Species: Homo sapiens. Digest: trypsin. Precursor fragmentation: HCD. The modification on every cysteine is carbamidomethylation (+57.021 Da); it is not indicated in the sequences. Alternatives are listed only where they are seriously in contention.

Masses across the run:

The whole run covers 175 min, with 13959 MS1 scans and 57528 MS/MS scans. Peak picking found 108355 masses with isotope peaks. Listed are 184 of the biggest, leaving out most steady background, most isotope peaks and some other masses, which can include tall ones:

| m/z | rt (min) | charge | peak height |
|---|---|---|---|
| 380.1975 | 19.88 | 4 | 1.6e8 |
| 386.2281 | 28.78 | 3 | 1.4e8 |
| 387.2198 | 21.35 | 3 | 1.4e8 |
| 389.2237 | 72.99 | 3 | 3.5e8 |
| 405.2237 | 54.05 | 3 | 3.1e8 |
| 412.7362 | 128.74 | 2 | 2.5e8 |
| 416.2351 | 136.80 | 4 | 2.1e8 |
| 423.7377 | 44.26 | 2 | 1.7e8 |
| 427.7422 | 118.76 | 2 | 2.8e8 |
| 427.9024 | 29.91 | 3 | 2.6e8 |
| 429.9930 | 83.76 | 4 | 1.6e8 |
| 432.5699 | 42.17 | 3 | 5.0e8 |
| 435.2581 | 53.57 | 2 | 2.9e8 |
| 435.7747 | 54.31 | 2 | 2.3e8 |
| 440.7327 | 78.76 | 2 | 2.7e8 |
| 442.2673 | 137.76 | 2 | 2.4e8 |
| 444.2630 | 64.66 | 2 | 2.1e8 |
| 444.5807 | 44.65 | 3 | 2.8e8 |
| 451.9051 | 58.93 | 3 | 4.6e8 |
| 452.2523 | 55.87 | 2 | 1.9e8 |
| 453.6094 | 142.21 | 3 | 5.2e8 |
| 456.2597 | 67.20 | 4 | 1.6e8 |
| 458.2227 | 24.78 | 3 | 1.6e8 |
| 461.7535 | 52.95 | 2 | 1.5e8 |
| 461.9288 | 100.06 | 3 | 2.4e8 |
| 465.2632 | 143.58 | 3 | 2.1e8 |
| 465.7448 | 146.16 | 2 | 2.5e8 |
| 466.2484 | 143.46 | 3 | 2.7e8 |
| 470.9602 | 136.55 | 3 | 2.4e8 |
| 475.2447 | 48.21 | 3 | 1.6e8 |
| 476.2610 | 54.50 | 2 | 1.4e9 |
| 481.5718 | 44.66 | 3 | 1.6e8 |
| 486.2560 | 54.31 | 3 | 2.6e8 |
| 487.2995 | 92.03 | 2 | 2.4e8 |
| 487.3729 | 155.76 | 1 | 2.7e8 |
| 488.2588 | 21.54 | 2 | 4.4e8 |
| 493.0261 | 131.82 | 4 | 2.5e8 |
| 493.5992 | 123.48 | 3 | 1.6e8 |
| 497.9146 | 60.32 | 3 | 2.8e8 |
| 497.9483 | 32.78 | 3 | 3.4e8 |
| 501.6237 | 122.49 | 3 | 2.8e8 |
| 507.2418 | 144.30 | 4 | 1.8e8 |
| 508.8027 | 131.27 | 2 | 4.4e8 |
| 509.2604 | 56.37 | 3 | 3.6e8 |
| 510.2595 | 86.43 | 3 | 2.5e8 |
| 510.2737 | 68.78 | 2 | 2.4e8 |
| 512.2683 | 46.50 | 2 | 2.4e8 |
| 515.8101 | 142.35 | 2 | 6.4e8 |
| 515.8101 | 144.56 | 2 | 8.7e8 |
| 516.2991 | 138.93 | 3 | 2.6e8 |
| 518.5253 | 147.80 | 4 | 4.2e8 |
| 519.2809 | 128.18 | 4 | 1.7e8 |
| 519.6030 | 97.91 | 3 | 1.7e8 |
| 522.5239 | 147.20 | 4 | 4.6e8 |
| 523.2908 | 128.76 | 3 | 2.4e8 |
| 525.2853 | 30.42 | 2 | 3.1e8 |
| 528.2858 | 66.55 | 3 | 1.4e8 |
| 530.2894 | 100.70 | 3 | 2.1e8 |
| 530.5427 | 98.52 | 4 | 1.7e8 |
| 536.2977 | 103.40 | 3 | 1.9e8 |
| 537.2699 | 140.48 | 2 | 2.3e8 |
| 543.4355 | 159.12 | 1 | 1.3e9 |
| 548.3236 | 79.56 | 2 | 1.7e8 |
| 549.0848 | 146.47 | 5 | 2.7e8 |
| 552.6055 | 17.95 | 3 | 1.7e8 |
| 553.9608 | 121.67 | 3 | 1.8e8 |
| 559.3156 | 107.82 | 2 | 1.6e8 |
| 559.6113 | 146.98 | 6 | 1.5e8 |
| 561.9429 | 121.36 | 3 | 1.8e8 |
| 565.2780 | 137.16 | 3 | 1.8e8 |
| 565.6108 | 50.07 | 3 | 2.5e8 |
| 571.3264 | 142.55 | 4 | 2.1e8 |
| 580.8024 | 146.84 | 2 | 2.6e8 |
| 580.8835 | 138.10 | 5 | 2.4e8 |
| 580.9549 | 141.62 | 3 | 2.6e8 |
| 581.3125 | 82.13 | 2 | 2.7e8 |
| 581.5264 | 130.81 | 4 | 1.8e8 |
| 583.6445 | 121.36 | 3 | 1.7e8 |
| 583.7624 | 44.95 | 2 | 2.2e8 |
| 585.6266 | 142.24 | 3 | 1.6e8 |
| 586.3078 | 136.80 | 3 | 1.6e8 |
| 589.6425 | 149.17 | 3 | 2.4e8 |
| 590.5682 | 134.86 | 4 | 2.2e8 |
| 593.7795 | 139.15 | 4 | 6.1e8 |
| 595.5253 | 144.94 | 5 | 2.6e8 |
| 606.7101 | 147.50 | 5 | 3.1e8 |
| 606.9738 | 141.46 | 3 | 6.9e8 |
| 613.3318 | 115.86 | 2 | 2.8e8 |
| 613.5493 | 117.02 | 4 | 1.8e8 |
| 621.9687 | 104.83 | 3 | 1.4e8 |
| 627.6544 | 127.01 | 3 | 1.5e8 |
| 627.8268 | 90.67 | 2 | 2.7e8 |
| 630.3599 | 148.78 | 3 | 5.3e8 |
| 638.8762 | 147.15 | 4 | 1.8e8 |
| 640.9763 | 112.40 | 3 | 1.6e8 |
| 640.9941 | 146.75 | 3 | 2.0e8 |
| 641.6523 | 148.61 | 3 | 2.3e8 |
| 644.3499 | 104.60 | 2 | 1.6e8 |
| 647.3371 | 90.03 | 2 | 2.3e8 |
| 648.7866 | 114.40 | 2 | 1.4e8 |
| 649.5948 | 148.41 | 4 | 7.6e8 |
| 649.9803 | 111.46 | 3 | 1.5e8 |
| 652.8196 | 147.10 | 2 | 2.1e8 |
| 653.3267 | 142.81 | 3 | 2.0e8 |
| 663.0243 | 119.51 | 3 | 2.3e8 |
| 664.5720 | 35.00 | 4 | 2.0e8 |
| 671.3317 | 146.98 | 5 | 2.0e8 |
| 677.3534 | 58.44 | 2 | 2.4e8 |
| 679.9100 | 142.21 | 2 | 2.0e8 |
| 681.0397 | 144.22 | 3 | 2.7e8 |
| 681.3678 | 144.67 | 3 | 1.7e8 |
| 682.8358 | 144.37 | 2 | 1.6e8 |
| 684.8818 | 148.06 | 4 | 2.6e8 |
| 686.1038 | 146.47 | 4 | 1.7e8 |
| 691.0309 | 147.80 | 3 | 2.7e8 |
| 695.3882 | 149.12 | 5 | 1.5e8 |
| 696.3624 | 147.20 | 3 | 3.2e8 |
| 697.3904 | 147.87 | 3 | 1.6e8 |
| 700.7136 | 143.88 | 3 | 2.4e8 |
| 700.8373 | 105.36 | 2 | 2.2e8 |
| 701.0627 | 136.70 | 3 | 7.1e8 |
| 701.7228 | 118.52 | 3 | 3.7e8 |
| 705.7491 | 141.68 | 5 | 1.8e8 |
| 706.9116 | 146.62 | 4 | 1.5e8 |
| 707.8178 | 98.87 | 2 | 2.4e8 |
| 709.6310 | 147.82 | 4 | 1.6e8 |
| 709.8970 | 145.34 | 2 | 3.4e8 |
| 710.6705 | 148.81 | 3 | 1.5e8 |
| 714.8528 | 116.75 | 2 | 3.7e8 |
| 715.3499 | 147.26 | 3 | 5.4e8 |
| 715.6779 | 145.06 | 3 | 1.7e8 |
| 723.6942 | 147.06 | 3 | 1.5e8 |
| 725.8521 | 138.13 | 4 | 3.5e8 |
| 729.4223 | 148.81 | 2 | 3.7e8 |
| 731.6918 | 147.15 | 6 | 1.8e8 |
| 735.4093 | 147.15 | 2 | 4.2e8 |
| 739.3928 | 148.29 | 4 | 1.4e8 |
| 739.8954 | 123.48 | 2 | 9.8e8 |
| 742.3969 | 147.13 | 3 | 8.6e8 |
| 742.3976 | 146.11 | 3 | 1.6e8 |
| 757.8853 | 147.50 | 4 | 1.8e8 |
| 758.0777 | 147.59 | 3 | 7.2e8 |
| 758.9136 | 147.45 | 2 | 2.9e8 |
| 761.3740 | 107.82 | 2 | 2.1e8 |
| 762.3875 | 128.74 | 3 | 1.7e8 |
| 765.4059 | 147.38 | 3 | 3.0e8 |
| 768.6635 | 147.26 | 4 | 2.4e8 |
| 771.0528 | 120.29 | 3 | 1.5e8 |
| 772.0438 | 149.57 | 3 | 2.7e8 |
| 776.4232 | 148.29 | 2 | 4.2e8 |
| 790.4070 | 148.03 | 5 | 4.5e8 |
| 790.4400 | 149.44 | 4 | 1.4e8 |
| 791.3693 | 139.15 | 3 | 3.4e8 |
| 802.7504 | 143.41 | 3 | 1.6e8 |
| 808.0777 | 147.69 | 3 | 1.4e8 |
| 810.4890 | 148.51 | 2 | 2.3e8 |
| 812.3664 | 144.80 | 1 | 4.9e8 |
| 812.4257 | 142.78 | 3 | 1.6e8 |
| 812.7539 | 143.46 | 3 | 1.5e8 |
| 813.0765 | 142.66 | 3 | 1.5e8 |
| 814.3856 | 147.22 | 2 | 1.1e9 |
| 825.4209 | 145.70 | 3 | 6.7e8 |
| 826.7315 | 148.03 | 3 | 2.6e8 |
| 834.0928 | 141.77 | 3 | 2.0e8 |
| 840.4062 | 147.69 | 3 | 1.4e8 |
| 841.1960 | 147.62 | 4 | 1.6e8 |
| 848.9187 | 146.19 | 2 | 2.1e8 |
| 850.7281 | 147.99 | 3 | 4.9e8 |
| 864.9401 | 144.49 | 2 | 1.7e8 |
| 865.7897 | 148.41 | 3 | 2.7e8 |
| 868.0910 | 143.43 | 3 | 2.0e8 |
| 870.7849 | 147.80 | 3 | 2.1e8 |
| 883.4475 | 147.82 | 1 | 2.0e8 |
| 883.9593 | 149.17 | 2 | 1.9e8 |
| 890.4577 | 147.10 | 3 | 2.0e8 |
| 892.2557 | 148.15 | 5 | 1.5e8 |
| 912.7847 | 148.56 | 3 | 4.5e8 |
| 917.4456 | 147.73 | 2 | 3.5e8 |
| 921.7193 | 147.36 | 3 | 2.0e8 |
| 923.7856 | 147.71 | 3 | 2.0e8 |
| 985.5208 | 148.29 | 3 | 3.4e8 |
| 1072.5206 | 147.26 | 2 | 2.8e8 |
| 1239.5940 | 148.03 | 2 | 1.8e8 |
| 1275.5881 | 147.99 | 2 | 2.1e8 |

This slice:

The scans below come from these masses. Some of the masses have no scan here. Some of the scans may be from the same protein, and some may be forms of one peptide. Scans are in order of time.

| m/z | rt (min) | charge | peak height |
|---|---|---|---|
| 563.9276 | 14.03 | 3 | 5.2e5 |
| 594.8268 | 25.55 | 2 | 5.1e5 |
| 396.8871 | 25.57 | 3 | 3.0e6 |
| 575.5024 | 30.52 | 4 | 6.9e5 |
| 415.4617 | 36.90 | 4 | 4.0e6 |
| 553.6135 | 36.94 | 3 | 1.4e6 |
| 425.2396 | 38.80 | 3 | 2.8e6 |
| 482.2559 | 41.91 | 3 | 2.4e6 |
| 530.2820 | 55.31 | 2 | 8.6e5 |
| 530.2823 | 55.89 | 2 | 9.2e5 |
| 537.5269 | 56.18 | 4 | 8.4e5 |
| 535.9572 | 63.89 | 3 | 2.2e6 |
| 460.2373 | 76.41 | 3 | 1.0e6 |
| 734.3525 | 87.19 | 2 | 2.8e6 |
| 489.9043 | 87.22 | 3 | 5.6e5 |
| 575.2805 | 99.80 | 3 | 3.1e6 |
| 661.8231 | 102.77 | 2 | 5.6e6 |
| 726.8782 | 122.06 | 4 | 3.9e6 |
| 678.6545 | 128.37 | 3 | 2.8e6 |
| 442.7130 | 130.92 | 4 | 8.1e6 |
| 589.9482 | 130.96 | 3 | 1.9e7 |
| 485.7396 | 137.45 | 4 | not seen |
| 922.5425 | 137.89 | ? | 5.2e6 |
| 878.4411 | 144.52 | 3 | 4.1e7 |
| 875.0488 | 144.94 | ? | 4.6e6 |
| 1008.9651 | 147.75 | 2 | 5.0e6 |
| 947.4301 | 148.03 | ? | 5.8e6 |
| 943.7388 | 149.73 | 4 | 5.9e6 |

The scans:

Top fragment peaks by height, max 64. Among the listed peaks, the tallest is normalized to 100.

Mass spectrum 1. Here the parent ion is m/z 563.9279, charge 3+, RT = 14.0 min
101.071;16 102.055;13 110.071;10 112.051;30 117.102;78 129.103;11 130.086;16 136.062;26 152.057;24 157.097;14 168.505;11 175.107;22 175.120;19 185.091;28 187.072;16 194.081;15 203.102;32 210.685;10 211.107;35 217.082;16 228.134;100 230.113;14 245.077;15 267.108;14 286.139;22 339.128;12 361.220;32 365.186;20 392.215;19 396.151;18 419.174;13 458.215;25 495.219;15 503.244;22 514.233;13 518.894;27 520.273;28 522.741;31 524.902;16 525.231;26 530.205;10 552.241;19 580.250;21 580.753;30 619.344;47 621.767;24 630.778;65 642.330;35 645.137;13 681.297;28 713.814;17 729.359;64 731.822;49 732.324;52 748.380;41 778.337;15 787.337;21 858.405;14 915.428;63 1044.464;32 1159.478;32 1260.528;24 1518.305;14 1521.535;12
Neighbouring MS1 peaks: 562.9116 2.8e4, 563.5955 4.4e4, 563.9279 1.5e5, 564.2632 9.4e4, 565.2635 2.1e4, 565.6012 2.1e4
Assignment: VQTTTDEGESGSHSVR
Confidence in the match: 0.99
Ion assignments: y1 = 175.12 | y3 = 361.22 | y6 = 642.33 | y7 = 729.36 | y7^2+ = 365.19 | y8 = 858.41 | y9 = 915.43 | y9^2+ = 458.22 | y10 = 1044.46 | y10^2+ = 522.74 | y11 = 1159.48 | y11^2+ = 580.25 | y12 = 1260.53 | y12^2+ = 630.78 | y13^2+ = 681.30 | y14^2+ = 731.82 | b2 = 228.13 | y10-NH3^2+ = 514.23 | y12-H2O^2+ = 621.77 | y15-NH3^2+ = 787.34 | b2-NH3 = 211.11 | int. TT-CO = 175.11 | int. TT-H2O = 185.09 | int. EG = 187.07 | int. TT = 203.10 | int. TD = 217.08 | int. QT = 230.11 | int. DE = 245.08 | int. TTTD = 419.17 | immonium Q = 101.07 | immonium E = 102.06 | immonium H = 110.07 | y11^2+ 13C = 580.75 | y14^2+ 13C = 732.32

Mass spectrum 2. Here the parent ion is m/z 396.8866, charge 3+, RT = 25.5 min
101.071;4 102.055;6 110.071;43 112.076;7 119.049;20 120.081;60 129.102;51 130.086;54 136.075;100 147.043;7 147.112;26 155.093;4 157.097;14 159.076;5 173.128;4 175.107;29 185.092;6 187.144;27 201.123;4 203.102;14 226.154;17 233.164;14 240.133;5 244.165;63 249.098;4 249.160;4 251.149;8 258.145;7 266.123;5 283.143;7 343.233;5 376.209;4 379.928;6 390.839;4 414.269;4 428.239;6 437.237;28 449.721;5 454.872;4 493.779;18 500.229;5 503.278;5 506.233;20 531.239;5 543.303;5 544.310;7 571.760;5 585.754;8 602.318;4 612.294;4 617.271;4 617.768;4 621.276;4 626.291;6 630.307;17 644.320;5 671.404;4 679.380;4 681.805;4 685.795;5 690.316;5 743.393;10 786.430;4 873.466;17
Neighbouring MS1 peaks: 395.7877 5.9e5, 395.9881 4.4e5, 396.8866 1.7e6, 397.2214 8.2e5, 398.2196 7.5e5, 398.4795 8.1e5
Assignment: TTISDKEAVPK
Confidence in the match: 0.99
Ion assignments: y1 = 147.11 | y2 = 244.17 | y3 = 343.23 | y4 = 414.27 | y6 = 671.40 | y7 = 786.43 | y8 = 873.47 | y8^2+ = 437.24 | y9^2+ = 493.78 | b2 = 203.10 | y1-H2O = 129.10 | y1-NH3 = 130.09 | y2-H2O = 226.15 | b2-H2O = 185.09 | b5-H2O = 500.23 | a2 = 175.11 | immonium E = 102.06

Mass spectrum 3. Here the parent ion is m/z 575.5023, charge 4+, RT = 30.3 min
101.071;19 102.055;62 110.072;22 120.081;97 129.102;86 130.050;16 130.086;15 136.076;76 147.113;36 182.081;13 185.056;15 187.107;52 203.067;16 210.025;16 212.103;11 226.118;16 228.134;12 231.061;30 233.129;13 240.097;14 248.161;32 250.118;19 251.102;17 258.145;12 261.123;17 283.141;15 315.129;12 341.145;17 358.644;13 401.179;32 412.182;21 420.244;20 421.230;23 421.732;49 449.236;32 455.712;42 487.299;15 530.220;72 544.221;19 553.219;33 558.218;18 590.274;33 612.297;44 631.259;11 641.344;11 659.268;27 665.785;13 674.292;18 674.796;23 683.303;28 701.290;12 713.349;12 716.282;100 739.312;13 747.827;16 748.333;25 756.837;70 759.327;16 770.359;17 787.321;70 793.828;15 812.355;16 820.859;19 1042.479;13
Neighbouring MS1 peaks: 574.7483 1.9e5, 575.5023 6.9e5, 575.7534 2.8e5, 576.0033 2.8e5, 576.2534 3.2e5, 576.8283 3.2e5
Assignment: REDEEGAFGEHGSQGTYSNTK
Confidence in the match: 0.99
Ion assignments: y1 = 147.11 | y2 = 248.16 | y4 = 449.24 | y5 = 612.30 | y6 = 713.35 | y7 = 770.36 | y10 = 1042.48 | y11^2+ = 590.27 | y13^2+ = 683.30 | y14^2+ = 756.84 | y16^2+ = 820.86 | b3 = 401.18 | b4 = 530.22 | b5 = 659.27 | b6 = 716.28 | b6^2+ = 358.64 | b7 = 787.32 | b13^2+ = 701.29 | b15^2+ = 793.83 | y1-H2O = 129.10 | y1-NH3 = 130.09 | y13-H2O^2+ = 674.29 | y13-NH3^2+ = 674.80 | y14-H2O^2+ = 747.83 | y14-NH3^2+ = 748.33 | y16-NH3^2+ = 812.36 | a7 = 759.33 | int. YS = 251.10 | immonium Q = 101.07 | immonium E = 102.06 | immonium H = 110.07 | immonium F = 120.08 | immonium Y = 136.08

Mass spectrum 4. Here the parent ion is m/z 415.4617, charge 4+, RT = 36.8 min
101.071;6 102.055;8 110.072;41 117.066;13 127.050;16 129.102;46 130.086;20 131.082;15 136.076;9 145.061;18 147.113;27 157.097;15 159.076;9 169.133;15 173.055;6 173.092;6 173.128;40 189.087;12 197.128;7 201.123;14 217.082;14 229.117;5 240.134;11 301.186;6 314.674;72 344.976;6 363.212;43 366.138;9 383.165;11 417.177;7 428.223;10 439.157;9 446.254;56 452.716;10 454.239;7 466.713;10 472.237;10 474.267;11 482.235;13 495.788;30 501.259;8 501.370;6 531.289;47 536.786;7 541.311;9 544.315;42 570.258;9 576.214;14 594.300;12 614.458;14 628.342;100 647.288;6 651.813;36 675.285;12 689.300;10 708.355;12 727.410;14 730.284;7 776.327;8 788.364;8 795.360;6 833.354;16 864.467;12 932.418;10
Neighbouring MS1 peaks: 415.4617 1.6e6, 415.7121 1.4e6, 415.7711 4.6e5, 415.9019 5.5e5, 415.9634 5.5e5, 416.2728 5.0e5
Assignment: VGSLDN[Deamidated]AHHVPGGGNVK
Confidence in the match: 0.98
Ion assignments: y1 = 147.11 | y5 = 474.27 | y6 = 531.29 | y7 = 628.34 | y7^2+ = 314.67 | y8 = 727.41 | y9 = 864.47 | y11^2+ = 536.79 | y12^2+ = 594.30 | y13^2+ = 651.81 | y14^2+ = 708.36 | b2 = 157.10 | b5 = 472.24 | b8 = 795.36 | b9 = 932.42 | b9^2+ = 466.71 | y1-NH3 = 130.09 | a2 = 129.10 | int. GS-CO = 117.07 | int. GS-H2O = 127.05 | int. GS = 145.06 | int. VP-CO = 169.13 | int. SL-CO = 173.13 | int. VP = 197.13 | int. SL = 201.12 | int. LD = 229.12 | int. PGGGN = 383.17 | int. DN[Deamidated]AH = 439.16 | int. PGGGNV = 482.24 | immonium H = 110.07

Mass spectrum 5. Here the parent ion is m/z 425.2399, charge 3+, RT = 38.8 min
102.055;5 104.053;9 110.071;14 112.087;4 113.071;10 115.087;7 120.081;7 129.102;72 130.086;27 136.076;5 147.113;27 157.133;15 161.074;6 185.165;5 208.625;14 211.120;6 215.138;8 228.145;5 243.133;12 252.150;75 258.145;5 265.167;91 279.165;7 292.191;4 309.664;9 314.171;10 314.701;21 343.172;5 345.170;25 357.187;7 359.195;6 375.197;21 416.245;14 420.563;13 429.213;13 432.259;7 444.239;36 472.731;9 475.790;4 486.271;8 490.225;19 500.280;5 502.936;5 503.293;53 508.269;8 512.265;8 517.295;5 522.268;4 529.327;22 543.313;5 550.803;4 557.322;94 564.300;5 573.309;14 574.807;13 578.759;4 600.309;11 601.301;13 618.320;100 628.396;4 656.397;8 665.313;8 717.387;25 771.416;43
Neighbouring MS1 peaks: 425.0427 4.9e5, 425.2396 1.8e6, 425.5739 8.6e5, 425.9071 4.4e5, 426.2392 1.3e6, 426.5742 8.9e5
Assignment: GMRVLVDAREK
Confidence in the match: 0.99
Ion assignments: y1 = 147.11 | y3 = 432.26 | y4 = 503.29 | y4^2+ = 252.15 | y5 = 618.32 | y5^2+ = 309.66 | y6 = 717.39 | y6^2+ = 359.20 | b3 = 345.17 | b4 = 444.24 | b5 = 557.32 | b5^2+ = 279.17 | b6 = 656.40 | b7 = 771.42 | b10^2+ = 564.30 | y1-H2O = 129.10 | y1-NH3 = 130.09 | y2-H2O = 258.15 | y4-NH3 = 486.27 | y5-H2O = 600.31 | a2 = 161.07 | a4 = 416.25 | a5 = 529.33 | a6 = 628.40 | int. AR = 228.15 | int. DAR = 343.17 | int. ARE = 357.19 | immonium E = 102.06 | immonium M = 104.05 | immonium R-NH3 = 112.09

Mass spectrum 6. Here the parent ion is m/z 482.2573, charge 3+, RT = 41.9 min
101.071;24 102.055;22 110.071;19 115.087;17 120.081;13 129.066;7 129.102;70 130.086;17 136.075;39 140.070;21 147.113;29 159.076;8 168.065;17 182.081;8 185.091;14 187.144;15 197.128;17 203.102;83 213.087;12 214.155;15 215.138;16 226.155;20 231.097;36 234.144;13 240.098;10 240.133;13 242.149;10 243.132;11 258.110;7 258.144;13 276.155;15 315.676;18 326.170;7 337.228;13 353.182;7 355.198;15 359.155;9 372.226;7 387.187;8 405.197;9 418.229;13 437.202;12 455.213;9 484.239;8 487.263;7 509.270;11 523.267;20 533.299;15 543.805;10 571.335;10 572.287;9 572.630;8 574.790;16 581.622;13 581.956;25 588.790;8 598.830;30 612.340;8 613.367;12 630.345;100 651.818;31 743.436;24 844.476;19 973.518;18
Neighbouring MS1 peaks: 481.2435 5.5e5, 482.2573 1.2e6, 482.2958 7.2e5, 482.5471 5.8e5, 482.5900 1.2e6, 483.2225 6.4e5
Assignment: TEQLETIPKEEK
Confidence in the match: 0.99
Ion assignments: y1 = 147.11 | y2 = 276.16 | y3 = 405.20 | y3^2+ = 203.10 | y5 = 630.35 | y5^2+ = 315.68 | y6 = 743.44 | y7 = 844.48 | y8 = 973.52 | y8^2+ = 487.26 | y9^2+ = 543.81 | b2 = 231.10 | b3 = 359.16 | y1-H2O = 129.10 | y1-NH3 = 130.09 | y2-H2O = 258.14 | y3-H2O = 387.19 | y5-H2O = 612.34 | y10-H2O^2+ = 598.83 | b2-H2O = 213.09 | b4-NH3 = 455.21 | int. TI-CO = 187.14 | int. TI-H2O = 197.13 | int. QL-CO = 214.16 | int. TI = 215.14 | int. PK = 226.16 | int. EQ-H2O = 240.10 | int. QL = 242.15 | int. LE = 243.13 | int. EQ = 258.11 | int. PKE = 355.20 | int. PKEE = 484.24 | immonium Q = 101.07 | immonium E = 102.06

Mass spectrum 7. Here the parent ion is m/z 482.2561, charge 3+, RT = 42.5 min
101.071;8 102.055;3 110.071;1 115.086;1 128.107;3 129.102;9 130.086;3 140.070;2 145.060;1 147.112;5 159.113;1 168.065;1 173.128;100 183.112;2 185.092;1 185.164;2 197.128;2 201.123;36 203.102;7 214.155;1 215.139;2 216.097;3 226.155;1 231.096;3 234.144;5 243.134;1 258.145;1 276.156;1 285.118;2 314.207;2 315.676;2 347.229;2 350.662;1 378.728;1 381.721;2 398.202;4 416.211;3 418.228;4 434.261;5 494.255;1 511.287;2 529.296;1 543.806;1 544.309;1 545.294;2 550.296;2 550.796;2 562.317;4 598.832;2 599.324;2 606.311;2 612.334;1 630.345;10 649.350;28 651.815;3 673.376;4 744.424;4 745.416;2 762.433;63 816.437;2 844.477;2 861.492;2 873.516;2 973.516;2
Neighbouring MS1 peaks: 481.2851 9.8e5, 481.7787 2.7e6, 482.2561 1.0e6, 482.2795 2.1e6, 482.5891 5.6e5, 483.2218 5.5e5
Same precursor as scan 6. Recurring here: scan 6's y1, y2, y3^2+, y5, y5^2+, y7, y8 and y9^2+.
Assignment: TEQLETIPKEEK
Confidence in the match: 0.90
Ion assignments: y1 = 147.11 | y2 = 276.16 | y3^2+ = 203.10 | y5 = 630.35 | y5^2+ = 315.68 | y7 = 844.48 | y8 = 973.52 | y9^2+ = 543.81 | b2 = 231.10 | y1-H2O = 129.10 | y1-NH3 = 130.09 | y2-H2O = 258.15 | y5-H2O = 612.33 | y10-H2O^2+ = 598.83 | y10-NH3^2+ = 599.32 | immonium Q = 101.07 | immonium E = 102.06 | y9^2+ 13C = 544.31

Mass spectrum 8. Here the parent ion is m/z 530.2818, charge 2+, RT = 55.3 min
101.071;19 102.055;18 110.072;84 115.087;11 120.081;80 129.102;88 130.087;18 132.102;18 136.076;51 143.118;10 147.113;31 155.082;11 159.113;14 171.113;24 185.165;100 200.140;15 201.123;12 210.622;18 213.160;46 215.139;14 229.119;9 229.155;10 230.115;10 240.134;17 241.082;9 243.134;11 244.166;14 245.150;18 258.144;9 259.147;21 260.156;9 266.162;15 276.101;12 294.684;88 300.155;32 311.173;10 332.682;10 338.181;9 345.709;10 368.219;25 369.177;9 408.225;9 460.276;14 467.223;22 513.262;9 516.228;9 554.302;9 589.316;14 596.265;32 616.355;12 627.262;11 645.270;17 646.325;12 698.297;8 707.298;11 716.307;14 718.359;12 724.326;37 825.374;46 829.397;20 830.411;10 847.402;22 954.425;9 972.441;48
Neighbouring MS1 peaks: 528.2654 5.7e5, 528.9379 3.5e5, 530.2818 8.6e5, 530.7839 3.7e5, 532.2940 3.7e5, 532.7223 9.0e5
Assignment: VLEEEKEAI
Confidence in the match: 0.90
Ion assignments: y1 = 132.10 | y4 = 460.28 | y5 = 589.32 | y6 = 718.36 | y7 = 847.40 | b2 = 213.16 | y7-H2O = 829.40 | a2 = 185.17 | immonium E = 102.06

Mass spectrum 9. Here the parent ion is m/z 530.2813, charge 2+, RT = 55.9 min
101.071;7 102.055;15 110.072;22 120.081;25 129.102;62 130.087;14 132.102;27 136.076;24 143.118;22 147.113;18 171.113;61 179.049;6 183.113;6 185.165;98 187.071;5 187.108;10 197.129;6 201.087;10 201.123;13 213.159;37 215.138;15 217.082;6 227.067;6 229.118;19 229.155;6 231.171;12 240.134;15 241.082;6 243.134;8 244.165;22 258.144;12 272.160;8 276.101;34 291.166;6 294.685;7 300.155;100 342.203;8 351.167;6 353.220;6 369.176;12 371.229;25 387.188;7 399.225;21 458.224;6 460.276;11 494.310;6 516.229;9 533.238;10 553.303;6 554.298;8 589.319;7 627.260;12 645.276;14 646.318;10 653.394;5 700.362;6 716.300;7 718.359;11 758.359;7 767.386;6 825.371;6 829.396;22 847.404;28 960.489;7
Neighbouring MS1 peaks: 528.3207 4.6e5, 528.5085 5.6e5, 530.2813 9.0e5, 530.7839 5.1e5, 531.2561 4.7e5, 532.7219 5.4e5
Same precursor as scan 8. The peaks in common include that scan's b2, y1, y4, y5, y6 and y7.
Assignment: VLEEEKEAI
Confidence in the match: 0.99
Ion assignments: y1 = 132.10 | y4 = 460.28 | y5 = 589.32 | y6 = 718.36 | y7 = 847.40 | y8 = 960.49 | b2 = 213.16 | b3 = 342.20 | y7-H2O = 829.40 | a2 = 185.17 | int. EEK-H2O = 369.18 | int. EEK = 387.19 | int. EKEA = 458.22 | int. EEEK = 516.23 | immonium E = 102.06

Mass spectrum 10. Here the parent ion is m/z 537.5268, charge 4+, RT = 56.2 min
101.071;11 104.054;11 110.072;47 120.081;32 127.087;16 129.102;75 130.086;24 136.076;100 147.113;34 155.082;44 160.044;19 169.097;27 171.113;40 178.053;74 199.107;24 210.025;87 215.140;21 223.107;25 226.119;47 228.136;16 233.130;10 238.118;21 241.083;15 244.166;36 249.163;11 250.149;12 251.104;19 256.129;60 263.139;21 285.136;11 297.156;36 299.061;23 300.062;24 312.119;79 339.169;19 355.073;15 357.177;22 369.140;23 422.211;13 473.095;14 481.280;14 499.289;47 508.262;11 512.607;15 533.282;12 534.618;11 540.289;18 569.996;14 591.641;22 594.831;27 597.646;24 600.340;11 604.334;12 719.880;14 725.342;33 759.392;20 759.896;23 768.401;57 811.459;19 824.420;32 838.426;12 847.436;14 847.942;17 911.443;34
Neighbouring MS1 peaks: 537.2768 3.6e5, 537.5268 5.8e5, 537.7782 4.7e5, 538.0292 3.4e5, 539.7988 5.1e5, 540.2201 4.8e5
Assignment: TPGTPGTPSYPRTPHTPGTPK
Confidence in the match: 0.99
Ion assignments: y1 = 147.11 | y2 = 244.17 | y5 = 499.29 | y5^2+ = 250.15 | y6 = 600.34 | y11^2+ = 594.83 | y13^2+ = 719.88 | y14^2+ = 768.40 | y14^3+ = 512.61 | y16^2+ = 847.44 | y17^3+ = 597.65 | b2 = 199.11 | b3 = 256.13 | b4 = 357.18 | y1-H2O = 129.10 | y1-NH3 = 130.09 | y5-H2O = 481.28 | y14-H2O^2+ = 759.39 | y14-NH3^2+ = 759.90 | y16-H2O^2+ = 838.43 | b3-H2O = 238.12 | b4-H2O = 339.17 | a2 = 171.11 | a3 = 228.14 | int. PG-CO = 127.09 | int. PG = 155.08 | int. SY-CO = 223.11 | int. SY = 251.10 | immonium H = 110.07 | immonium Y = 136.08 | y16^2+ 13C = 847.94

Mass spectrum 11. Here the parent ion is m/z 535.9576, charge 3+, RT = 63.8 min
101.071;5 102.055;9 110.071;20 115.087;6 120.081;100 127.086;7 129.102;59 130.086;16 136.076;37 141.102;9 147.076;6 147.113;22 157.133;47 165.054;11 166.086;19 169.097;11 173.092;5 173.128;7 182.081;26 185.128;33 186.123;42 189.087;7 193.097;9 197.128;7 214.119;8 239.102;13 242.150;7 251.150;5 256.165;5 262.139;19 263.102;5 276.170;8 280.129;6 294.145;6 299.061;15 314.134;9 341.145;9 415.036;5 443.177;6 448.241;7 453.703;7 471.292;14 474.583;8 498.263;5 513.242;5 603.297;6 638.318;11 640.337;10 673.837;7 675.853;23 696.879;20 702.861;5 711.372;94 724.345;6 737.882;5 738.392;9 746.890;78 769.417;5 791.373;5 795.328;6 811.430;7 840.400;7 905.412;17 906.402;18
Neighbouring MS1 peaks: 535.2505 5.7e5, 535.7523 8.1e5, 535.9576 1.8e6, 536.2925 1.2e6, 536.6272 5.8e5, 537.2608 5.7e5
Assignment: LAAAGRVKDEFSVDK
Confidence in the match: 0.99
Ion assignments: y1 = 147.11 | y2 = 262.14 | y4 = 448.24 | y6 = 724.35 | y11^2+ = 640.34 | y12^2+ = 675.85 | y13^2+ = 711.37 | y13^3+ = 474.58 | y14^2+ = 746.89 | y14^3+ = 498.26 | b2 = 185.13 | b3 = 256.17 | y1-H2O = 129.10 | y1-NH3 = 130.09 | y13-NH3^2+ = 702.86 | y14-H2O^2+ = 737.88 | a2 = 157.13 | int. AAA = 214.12 | immonium E = 102.06 | immonium F = 120.08

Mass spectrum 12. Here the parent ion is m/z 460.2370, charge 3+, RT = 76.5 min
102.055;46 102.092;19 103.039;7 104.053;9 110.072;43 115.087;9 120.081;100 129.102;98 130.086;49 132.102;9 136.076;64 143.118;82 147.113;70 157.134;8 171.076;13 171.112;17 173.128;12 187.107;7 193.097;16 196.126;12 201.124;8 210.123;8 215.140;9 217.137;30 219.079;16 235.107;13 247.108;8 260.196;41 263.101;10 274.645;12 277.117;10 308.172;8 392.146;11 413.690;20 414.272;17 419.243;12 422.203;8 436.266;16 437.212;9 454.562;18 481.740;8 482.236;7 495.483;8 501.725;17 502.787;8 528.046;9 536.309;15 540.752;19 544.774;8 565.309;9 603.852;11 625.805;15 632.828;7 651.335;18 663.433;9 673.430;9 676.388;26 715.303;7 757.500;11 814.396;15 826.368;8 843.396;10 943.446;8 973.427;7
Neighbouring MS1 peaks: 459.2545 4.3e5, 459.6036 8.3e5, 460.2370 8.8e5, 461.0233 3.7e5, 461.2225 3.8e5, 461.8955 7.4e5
Assignment: KGIHEYDFEIK
Confidence in the match: 0.99
Ion assignments: y1 = 147.11 | y2 = 260.20 | y4 = 536.31 | y5 = 651.34 | y6 = 814.40 | y7 = 943.45 | y8^2+ = 540.75 | y10^2+ = 625.81 | b4 = 436.27 | b5 = 565.31 | b7 = 843.40 | b7^2+ = 422.20 | y1-H2O = 129.10 | y1-NH3 = 130.09 | b4-NH3 = 419.24 | b4-NH3^2+ = 210.12 | b5-NH3^2+ = 274.65 | b7-NH3 = 826.37 | b7-NH3^2+ = 413.69 | parent-NH3^3+ = 454.56 | int. GI-CO = 143.12 | int. GI = 171.11 | int. DF-CO = 235.11 | int. DF = 263.10 | int. FE = 277.12 | int. GIH = 308.17 | int. DFE = 392.15 | int. GIHE = 437.21 | immonium E = 102.06 | immonium H = 110.07 | immonium F = 120.08 | immonium Y = 136.08

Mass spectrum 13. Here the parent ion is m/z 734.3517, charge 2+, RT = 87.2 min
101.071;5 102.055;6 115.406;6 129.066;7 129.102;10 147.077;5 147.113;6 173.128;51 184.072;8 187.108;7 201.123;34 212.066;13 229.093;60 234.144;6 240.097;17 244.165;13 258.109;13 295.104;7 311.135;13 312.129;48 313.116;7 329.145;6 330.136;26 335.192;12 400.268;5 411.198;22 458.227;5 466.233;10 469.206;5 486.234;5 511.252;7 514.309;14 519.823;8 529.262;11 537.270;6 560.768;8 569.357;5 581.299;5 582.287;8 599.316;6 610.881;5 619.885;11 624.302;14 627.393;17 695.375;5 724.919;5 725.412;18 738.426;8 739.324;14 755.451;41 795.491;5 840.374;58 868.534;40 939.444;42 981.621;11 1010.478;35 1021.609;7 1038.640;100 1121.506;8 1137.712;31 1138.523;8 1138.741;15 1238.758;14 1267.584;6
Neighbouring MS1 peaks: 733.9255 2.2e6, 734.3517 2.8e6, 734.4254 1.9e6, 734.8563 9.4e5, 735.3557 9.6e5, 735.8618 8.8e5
Assignment: SLEQAVTDSAMTSK
Confidence in the match: 0.99
Ion assignments: y1 = 147.11 | y2 = 234.14 | y3 = 335.19 | y4 = 466.23 | y5 = 537.27 | y6 = 624.30 | y7 = 739.32 | y8 = 840.37 | y9 = 939.44 | y10 = 1010.48 | y12 = 1267.58 | b2 = 201.12 | b4 = 458.23 | b5 = 529.26 | y1-H2O = 129.10 | y11-NH3 = 1121.51 | y11-H2O^2+ = 560.77 | b5-H2O = 511.25 | a2 = 173.13 | int. EQA-H2O = 311.14 | int. EQA = 329.15 | immonium Q = 101.07 | immonium E = 102.06

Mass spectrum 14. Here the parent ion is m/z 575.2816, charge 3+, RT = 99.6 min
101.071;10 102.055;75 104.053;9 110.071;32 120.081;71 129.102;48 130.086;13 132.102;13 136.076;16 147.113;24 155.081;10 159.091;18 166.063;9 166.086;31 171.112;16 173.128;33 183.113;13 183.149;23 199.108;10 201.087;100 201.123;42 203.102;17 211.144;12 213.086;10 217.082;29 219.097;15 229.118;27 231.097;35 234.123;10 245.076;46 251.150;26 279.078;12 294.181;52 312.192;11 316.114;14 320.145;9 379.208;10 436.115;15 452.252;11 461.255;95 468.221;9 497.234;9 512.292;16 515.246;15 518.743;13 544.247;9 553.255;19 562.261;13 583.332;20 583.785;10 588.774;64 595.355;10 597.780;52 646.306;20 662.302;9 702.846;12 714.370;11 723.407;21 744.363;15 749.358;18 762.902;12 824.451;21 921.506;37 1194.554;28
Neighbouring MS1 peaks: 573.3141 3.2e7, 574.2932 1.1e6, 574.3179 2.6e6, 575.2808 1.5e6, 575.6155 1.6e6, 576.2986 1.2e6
Assignment: DEAKAPHWTSAPLTEA
Confidence in the match: 0.99
Ion assignments: y2 = 219.10 | y3 = 320.15 | b2 = 245.08 | b3 = 316.11 | b5 = 515.25 | b7 = 749.36 | b8^2+ = 468.22 | b9^2+ = 518.74 | b10^2+ = 562.26 | b11 = 1194.55 | b11^2+ = 597.78 | b12^2+ = 646.31 | b13^2+ = 702.85 | y2-H2O = 201.09 | b5-H2O = 497.23 | b10-H2O^2+ = 553.26 | b11-H2O^2+ = 588.77 | b14-H2O^2+ = 744.36 | a2 = 217.08 | int. PLT-H2O = 294.18 | int. PLT = 312.19 | immonium E = 102.06 | immonium H = 110.07 | immonium W = 159.09

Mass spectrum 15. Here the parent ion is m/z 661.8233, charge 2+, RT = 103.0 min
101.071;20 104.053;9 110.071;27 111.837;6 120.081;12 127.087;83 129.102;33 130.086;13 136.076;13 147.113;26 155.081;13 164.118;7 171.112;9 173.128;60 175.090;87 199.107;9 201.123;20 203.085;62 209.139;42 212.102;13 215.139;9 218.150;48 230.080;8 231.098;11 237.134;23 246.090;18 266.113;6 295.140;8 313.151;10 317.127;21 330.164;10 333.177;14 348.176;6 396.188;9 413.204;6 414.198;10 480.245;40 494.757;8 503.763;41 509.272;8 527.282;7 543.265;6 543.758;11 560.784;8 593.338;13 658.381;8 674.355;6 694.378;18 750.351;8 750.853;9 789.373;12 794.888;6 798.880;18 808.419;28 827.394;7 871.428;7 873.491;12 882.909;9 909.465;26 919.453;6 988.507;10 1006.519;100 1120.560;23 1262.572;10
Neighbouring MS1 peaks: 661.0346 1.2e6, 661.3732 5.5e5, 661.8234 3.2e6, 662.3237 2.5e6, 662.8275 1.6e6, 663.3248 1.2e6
Assignment: AMNPTNTIFDAK
Confidence in the match: 0.99
Ion assignments: y1 = 147.11 | y2 = 218.15 | y3 = 333.18 | y4 = 480.25 | y6 = 694.38 | y7 = 808.42 | y8 = 909.47 | y9 = 1006.52 | y9^2+ = 503.76 | y10 = 1120.56 | y10^2+ = 560.78 | b2 = 203.09 | b3 = 317.13 | y1-H2O = 129.10 | y1-NH3 = 130.09 | y2-NH3 = 201.12 | y9-H2O = 988.51 | y9-H2O^2+ = 494.76 | a2 = 175.09 | int. PT-CO = 171.11 | int. PT = 199.11 | int. NP = 212.10 | int. TI = 215.14 | int. MN = 246.09 | int. NPT-H2O = 295.14 | int. NPT = 313.15 | int. PTNT = 414.20 | int. PTNTI = 527.28 | int. PTNTIF = 674.36 | immonium M = 104.05 | immonium F = 120.08

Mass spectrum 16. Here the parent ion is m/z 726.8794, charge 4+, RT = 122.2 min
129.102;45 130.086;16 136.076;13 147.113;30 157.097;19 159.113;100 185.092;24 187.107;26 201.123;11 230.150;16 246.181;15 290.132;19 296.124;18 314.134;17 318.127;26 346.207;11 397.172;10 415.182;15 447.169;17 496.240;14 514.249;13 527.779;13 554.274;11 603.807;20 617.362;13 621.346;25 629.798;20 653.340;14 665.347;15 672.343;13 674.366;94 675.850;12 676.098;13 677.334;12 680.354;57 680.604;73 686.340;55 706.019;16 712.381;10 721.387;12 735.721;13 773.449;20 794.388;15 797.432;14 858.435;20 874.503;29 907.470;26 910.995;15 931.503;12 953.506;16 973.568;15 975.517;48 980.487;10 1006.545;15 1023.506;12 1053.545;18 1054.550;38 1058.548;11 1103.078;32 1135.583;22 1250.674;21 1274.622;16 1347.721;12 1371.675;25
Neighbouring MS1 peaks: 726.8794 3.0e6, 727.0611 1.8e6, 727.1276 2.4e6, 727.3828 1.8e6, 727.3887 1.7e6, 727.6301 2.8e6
Assignment: SVPSETVVEDSRTGLPPVTDENHVIVK
Confidence in the match: 0.90
Ion assignments: y1 = 147.11 | y2 = 246.18 | y8 = 953.51 | y9 = 1054.55 | y9^2+ = 527.78 | y11 = 1250.67 | y12 = 1347.72 | y12^2+ = 674.37 | y17^2+ = 931.50 | y17^3+ = 621.35 | y19^2+ = 1053.55 | y20^2+ = 1103.08 | y20^3+ = 735.72 | y25^4+ = 680.35 | b2 = 187.11 | y1-H2O = 129.10 | y1-NH3 = 130.09 | a2 = 159.11 | int. PSE-H2O = 296.12 | int. PSE = 314.13 | int. PSET = 415.18 | int. PSETV = 514.25 | y25^4+ 13C = 680.60
Probable second peptide in the scan: MWEVLESTTQTK [z=2] - b2 = 318.13 | b3 = 447.17 | y6 = 665.35 | y7 = 794.39 | y8 = 907.47 | y9 = 1006.55 | y10 = 1135.58

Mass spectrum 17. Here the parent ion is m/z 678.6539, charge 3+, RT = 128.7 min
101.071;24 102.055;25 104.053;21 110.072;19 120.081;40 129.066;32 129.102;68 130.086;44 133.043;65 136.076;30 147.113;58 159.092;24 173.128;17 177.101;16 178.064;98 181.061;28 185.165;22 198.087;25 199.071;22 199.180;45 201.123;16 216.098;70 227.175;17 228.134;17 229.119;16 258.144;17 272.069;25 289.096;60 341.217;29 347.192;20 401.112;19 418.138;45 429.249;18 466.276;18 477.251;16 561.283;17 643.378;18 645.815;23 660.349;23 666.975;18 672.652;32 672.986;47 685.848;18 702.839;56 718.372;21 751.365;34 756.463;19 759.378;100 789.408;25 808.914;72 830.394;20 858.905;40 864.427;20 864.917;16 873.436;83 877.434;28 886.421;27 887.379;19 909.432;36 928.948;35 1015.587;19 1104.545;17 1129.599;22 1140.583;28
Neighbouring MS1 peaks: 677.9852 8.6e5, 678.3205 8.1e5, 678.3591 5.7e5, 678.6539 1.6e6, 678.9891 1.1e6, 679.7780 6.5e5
Assignment: CQEVINWLDRNQMAEK
Confidence in the match: 0.99
Ion assignments: y1 = 147.11 | y3 = 347.19 | y9 = 1104.55 | y10^2+ = 645.82 | y11^2+ = 702.84 | y12^2+ = 759.38 | y13^2+ = 808.91 | y14^2+ = 873.44 | b2 = 289.10 | b3 = 418.14 | y1-H2O = 129.10 | y1-NH3 = 130.09 | y2-H2O = 258.14 | y14-H2O^2+ = 864.43 | y14-NH3^2+ = 864.92 | y15-NH3^2+ = 928.95 | b2-NH3 = 272.07 | b3-NH3 = 401.11 | a1 = 133.04 | parent-H2O^3+ = 672.65 | parent-NH3^3+ = 672.99 | int. EV-CO = 201.12 | int. IN = 228.13 | int. EV = 229.12 | immonium Q = 101.07 | immonium E = 102.06 | immonium M = 104.05 | immonium W = 159.09

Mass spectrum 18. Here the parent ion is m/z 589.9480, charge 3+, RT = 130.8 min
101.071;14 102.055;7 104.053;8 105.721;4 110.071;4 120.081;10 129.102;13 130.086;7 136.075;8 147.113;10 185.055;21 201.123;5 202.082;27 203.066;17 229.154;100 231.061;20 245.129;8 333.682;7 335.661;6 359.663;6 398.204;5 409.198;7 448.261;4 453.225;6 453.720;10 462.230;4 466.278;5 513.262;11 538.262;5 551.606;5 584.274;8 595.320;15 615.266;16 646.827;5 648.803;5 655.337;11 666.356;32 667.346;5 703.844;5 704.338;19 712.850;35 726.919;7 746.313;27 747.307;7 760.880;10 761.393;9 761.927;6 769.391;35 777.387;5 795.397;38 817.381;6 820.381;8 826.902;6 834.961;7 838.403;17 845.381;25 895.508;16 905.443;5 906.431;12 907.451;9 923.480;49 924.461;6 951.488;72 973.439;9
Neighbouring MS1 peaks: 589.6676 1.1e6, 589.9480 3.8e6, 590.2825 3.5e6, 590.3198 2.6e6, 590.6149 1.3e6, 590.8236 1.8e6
Assignment: DDIDRMVQEAERYK
Confidence in the match: 0.99
Ion assignments: y1 = 147.11 | y3 = 466.28 | y4 = 595.32 | y5 = 666.36 | y5^2+ = 333.68 | y6 = 795.40 | y6^2+ = 398.20 | y7^2+ = 462.23 | y10^2+ = 655.34 | y11^2+ = 712.85 | y12^2+ = 769.39 | y12^3+ = 513.26 | y13^2+ = 826.90 | y13^3+ = 551.61 | b2 = 231.06 | b5 = 615.27 | b6 = 746.31 | b7 = 845.38 | b8 = 973.44 | y1-H2O = 129.10 | y1-NH3 = 130.09 | y6-H2O = 777.39 | y7-H2O = 905.44 | y7-NH3 = 906.43 | y7-H2O^2+ = 453.23 | y7-NH3^2+ = 453.72 | y10-NH3^2+ = 646.83 | y11-H2O^2+ = 703.84 | y11-NH3^2+ = 704.34 | y12-NH3^2+ = 760.88 | a2 = 203.07 | a7 = 817.38 | parent-NH3^3+ = 584.27 | immonium Q = 101.07 | immonium E = 102.06 | immonium M = 104.05 | immonium Y = 136.08

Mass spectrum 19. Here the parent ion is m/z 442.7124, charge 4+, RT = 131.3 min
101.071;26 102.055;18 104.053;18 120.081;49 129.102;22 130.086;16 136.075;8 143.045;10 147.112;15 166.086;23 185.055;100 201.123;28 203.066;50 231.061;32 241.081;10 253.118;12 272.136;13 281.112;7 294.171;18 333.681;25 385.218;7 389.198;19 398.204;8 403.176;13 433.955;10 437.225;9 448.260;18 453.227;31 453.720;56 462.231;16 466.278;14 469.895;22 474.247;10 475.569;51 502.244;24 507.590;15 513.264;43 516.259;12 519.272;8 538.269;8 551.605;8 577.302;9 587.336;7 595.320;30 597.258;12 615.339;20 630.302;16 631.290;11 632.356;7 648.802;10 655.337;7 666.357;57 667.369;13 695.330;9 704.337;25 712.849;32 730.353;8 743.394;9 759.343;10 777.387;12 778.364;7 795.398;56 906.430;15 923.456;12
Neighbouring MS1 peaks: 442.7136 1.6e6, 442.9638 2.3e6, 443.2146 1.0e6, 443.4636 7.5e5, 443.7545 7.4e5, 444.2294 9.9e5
Same neutral mass as scan 18, in a different charge state. The peaks in common include that scan's y5^2+, y6, y6^2+, y7^2+, y10^2+, y11^2+, y12^3+ and y13^3+.
Assignment: DDIDRMVQEAERYK
Confidence in the match: 0.99
Ion assignments: y1 = 147.11 | y3 = 466.28 | y4 = 595.32 | y5 = 666.36 | y5^2+ = 333.68 | y6 = 795.40 | y6^2+ = 398.20 | y7 = 923.46 | y7^2+ = 462.23 | y10^2+ = 655.34 | y10^3+ = 437.23 | y11^2+ = 712.85 | y11^3+ = 475.57 | y12^3+ = 513.26 | y13^3+ = 551.61 | b2 = 231.06 | y1-H2O = 129.10 | y1-NH3 = 130.09 | y4-H2O = 577.30 | y6-H2O = 777.39 | y6-NH3 = 778.36 | y6-H2O^2+ = 389.20 | y7-NH3 = 906.43 | y7-H2O^2+ = 453.23 | y7-NH3^2+ = 453.72 | y11-NH3^2+ = 704.34 | b5-H2O = 597.26 | a2 = 203.07 | int. DR = 272.14 | int. IDR = 385.22 | int. DRM = 403.18 | int. DRMV = 502.24 | int. IDRM = 516.26 | immonium Q = 101.07 | immonium E = 102.06 | immonium M = 104.05 | immonium Y = 136.08

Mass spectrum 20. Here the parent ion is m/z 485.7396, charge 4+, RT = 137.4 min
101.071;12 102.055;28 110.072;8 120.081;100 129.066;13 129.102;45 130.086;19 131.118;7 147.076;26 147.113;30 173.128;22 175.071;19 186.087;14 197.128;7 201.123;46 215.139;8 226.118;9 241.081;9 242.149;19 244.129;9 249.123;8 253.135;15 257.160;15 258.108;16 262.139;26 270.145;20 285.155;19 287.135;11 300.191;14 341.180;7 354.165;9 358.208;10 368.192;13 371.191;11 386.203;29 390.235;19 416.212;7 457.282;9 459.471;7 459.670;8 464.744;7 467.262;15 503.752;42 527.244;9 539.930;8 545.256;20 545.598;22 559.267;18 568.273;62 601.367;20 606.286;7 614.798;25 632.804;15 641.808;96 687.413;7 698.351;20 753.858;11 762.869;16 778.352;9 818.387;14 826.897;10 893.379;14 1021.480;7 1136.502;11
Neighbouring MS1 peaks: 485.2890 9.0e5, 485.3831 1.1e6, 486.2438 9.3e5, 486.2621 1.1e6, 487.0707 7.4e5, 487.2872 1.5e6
Assignment: SSIQELFEMRVDDKDK
Confidence in the match: 0.99
Ion assignments: y1 = 147.11 | y2 = 262.14 | y3 = 390.24 | y4^2+ = 253.14 | y8^2+ = 503.75 | y9^2+ = 568.27 | y10^2+ = 641.81 | y11^2+ = 698.35 | y12^2+ = 762.87 | y13^2+ = 826.90 | b2 = 175.07 | b4 = 416.21 | b5 = 545.26 | y1-H2O = 129.10 | y1-NH3 = 130.09 | y2-H2O = 244.13 | y9-H2O^2+ = 559.27 | y10-H2O^2+ = 632.80 | y12-H2O^2+ = 753.86 | y13-NH3^2+ = 818.39 | b3-H2O = 270.15 | b5-H2O = 527.24 | a2 = 147.08 | int. SI-CO = 173.13 | int. SI = 201.12 | int. IQ = 242.15 | int. QE = 258.11 | int. IQE = 371.19 | immonium Q = 101.07 | immonium E = 102.06 | immonium F = 120.08

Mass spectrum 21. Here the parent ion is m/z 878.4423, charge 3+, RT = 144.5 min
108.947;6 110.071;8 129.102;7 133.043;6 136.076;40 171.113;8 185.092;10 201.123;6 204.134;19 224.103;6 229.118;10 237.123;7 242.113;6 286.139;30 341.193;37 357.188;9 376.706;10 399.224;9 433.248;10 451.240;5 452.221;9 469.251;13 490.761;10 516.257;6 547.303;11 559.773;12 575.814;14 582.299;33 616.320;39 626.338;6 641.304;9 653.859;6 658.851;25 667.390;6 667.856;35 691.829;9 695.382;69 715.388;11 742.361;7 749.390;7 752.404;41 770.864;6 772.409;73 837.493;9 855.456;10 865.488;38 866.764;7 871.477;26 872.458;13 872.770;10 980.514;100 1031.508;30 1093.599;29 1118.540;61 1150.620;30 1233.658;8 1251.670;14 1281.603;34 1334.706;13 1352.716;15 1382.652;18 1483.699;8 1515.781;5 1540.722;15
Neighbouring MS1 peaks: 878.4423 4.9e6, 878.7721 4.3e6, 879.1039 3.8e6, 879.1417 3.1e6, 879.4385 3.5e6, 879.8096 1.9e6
Assignment: [Acetyl]-SARGPAIGIDLGTTYSCVGVFQHGK
Confidence in the match: 0.99
Ion assignments: y2 = 204.13 | y3 = 341.19 | y4 = 469.25 | y5 = 616.32 | y6 = 715.39 | y7 = 772.41 | y8 = 871.48 | y9 = 1031.51 | y9^2+ = 516.26 | y10 = 1118.54 | y10^2+ = 559.77 | y11 = 1281.60 | y11^2+ = 641.30 | y12 = 1382.65 | y12^2+ = 691.83 | y13 = 1483.70 | y14 = 1540.72 | y14^2+ = 770.86 | b3 = 357.19 | b6 = 582.30 | b7 = 695.38 | b8 = 752.40 | b8^2+ = 376.71 | b9 = 865.49 | b9^2+ = 433.25 | b10 = 980.51 | b10^2+ = 490.76 | b11 = 1093.60 | b11^2+ = 547.30 | b12 = 1150.62 | b12^2+ = 575.81 | b13 = 1251.67 | b13^2+ = 626.34 | b14 = 1352.72 | b15 = 1515.78 | y1-H2O = 129.10 | y4-H2O = 451.24 | y4-NH3 = 452.22 | b13-H2O = 1233.66 | b14-H2O = 1334.71 | b14-H2O^2+ = 667.86 | b15-H2O^2+ = 749.39 | a7 = 667.39 | a9 = 837.49 | parent-NH3^3+ = 872.77 | int. IG = 171.11 | int. ID-CO = 201.12 | int. ID = 229.12 | int. GID = 286.14 | int. IGID = 399.22 | immonium H = 110.07 | immonium C(cam) = 133.04 | immonium Y = 136.08

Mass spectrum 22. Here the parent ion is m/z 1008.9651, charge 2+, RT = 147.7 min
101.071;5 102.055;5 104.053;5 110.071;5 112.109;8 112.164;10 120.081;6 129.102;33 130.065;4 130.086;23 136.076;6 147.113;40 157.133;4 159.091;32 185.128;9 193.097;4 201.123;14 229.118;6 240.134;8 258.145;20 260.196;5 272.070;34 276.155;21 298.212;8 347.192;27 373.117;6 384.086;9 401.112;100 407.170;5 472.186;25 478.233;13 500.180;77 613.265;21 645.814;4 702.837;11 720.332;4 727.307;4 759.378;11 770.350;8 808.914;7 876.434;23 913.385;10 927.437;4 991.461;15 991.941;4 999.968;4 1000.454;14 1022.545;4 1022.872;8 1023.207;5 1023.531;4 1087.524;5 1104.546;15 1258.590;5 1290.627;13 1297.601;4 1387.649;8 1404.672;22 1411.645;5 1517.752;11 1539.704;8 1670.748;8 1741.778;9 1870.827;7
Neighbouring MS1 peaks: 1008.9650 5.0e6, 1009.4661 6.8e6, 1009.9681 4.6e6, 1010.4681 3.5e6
Against scan 17, the neutral mass is about 17.02 Da lighter. Shared peaks include that scan's y1, y3, y9, y10^2+, y11^2+, y12^2+ and y13^2+. Moved by the same mass: that scan's b2 to 272.07, b3 to 401.11.
Assignment: CQ[Ammonia-loss]EVINWLDRNQMAEK
Confidence in the match: 0.75
Ion assignments: y1 = 147.11 | y2 = 276.16 | y3 = 347.19 | y4 = 478.23 | y6 = 720.33 | y7 = 876.43 | y8 = 991.46 | y9 = 1104.55 | y10 = 1290.63 | y10^2+ = 645.81 | y11 = 1404.67 | y11^2+ = 702.84 | y12 = 1517.75 | y12^2+ = 759.38 | y13^2+ = 808.91 | b2 = 272.07 | b3 = 401.11 | b4 = 500.18 | b5 = 613.27 | b6 = 727.31 | b7 = 913.39 | b10 = 1297.60 | b11 = 1411.65 | b12 = 1539.70 | b12^2+ = 770.35 | b13 = 1670.75 | b14 = 1741.78 | b15 = 1870.83 | y1-H2O = 129.10 | y1-NH3 = 130.09 | y2-H2O = 258.15 | y9-NH3 = 1087.52 | y11-NH3 = 1387.65 | b3-NH3 = 384.09 | a3 = 373.12 | a4 = 472.19 | parent-H2O^2+ = 999.97 | parent-NH3^2+ = 1000.45 | int. EV-CO = 201.12 | int. EV = 229.12 | immonium Q = 101.07 | immonium E = 102.06 | immonium M = 104.05 | immonium W = 159.09

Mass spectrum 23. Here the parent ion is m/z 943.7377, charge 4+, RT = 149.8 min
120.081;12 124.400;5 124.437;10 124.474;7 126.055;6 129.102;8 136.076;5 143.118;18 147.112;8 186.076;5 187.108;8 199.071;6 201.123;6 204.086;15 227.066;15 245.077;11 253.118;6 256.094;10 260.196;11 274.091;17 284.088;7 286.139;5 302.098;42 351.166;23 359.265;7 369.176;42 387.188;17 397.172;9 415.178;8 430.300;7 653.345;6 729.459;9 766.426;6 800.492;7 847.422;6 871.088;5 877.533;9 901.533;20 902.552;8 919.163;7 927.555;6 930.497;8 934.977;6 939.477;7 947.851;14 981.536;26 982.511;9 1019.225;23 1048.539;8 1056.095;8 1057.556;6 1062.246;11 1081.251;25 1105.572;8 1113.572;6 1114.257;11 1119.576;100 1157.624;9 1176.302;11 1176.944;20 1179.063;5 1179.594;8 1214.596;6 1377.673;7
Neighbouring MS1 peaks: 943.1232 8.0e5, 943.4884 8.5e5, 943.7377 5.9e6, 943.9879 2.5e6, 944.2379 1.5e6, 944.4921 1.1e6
Assignment: EN[Deamidated]GINGELTSADRETAEEVSARIVQVVTAEAVAVLK at M+2
Confidence in the match: 0.90
Ion assignments: y1 = 147.11 | y2 = 260.20 | y3 = 359.27 | y4 = 430.30 | y7 = 729.46 | y8 = 800.49 | y9 = 901.53 | y17^2+ = 877.53 | y20^2+ = 1056.10 | y27^3+ = 947.85 | y28^3+ = 981.54 | y29^3+ = 1019.23 | y30^3+ = 1062.25 | y31^3+ = 1081.25 | b2 = 245.08 | b3 = 302.10 | b4 = 415.18 | y1-H2O = 129.10 | b2-H2O = 227.07 | b3-H2O = 284.09 | b4-H2O = 397.17 | a4 = 387.19 | int. N[Deamidated]GI = 286.14

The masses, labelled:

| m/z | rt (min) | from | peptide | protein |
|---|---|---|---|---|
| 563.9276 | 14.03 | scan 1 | VQTTTDEGESGSHSVR | MAP2 |
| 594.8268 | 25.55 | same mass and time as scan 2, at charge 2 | TTISDKEAVPK | MAP2 |
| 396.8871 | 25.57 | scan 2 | TTISDKEAVPK | MAP2 |
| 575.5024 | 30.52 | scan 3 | REDEEGAFGEHGSQGTYSNTK | MAP2 |
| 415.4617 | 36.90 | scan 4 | VGSLDN[Deamidated]AHHVPGGGNVK | MAP2 |
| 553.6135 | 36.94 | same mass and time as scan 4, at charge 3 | VGSLDN[Deamidated]AHHVPGGGNVK | MAP2 |
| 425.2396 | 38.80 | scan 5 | GMRVLVDAREK | GNA13 |
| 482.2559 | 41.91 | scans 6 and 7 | TEQLETIPKEEK | MAP2 |
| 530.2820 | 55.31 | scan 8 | VLEEEKEAI | MAP2 |
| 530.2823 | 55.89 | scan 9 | VLEEEKEAI | MAP2 |
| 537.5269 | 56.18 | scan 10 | TPGTPGTPSYPRTPHTPGTPK | MAP2 |
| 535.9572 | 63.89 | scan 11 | LAAAGRVKDEFSVDK | MAP2 |
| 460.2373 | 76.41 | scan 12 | KGIHEYDFEIK | GNA13 |
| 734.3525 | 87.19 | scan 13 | SLEQAVTDSAMTSK | MAP2 |
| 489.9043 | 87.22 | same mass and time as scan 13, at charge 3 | SLEQAVTDSAMTSK | MAP2 |
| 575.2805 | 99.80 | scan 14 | DEAKAPHWTSAPLTEA | MAP2 |
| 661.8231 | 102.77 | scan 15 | AMNPTNTIFDAK | HSPA2 |
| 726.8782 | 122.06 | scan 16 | SVPSETVVEDSRTGLPPVTDENHVIVK | MAP2 |
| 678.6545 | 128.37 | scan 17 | CQEVINWLDRNQMAEK | HSPA2 |
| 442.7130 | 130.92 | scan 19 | DDIDRMVQEAERYK | HSPA2 |
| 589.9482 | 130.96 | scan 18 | DDIDRMVQEAERYK | HSPA2 |
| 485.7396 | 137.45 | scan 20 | SSIQELFEMRVDDKDK | MAP2 |
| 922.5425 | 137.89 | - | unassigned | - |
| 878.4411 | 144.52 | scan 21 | [Acetyl]-SARGPAIGIDLGTTYSCVGVFQHGK | HSPA2 |
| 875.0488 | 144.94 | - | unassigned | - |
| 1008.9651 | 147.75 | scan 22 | CQ[Ammonia-loss]EVINWLDRNQMAEK (uncertain) | HSPA2, if the peptide is right |
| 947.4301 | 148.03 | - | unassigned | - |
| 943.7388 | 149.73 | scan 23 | EN[Deamidated]GINGELTSADRETAEEVSARIVQVVTAEAVAVLK at M+2 | MAP2 |

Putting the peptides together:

- Scans 1, 2, 3, 4, 6, 7, 8, 9, 10, 11, 13, 14, 16, 20 and 23: 13 peptides of Microtubule-associated protein 2 (MAP2, P11137). These scans cover residues 7-22, 51-107, 407-415, 448-458, 502-515, 531-546, 833-859, 919-933, 1295-1310, 1401-1412, 1613-1633 and 1740-1756 of its 1827 residues.
- Scans 5 and 12: 2 peptides of Guanine nucleotide-binding protein subunit alpha-13 (GNA13, Q14344). These scans cover residues 95-105 and 204-214 of its 377 residues.
- Scans 15, 17, 18, 19 and 21: 4 peptides of Heat shock-related 70 kDa protein 2 (HSPA2, P54652). These scans cover residues 2-26, 61-72, 516-529 and 577-592 of its 639 residues. Scan 22 may belong here too.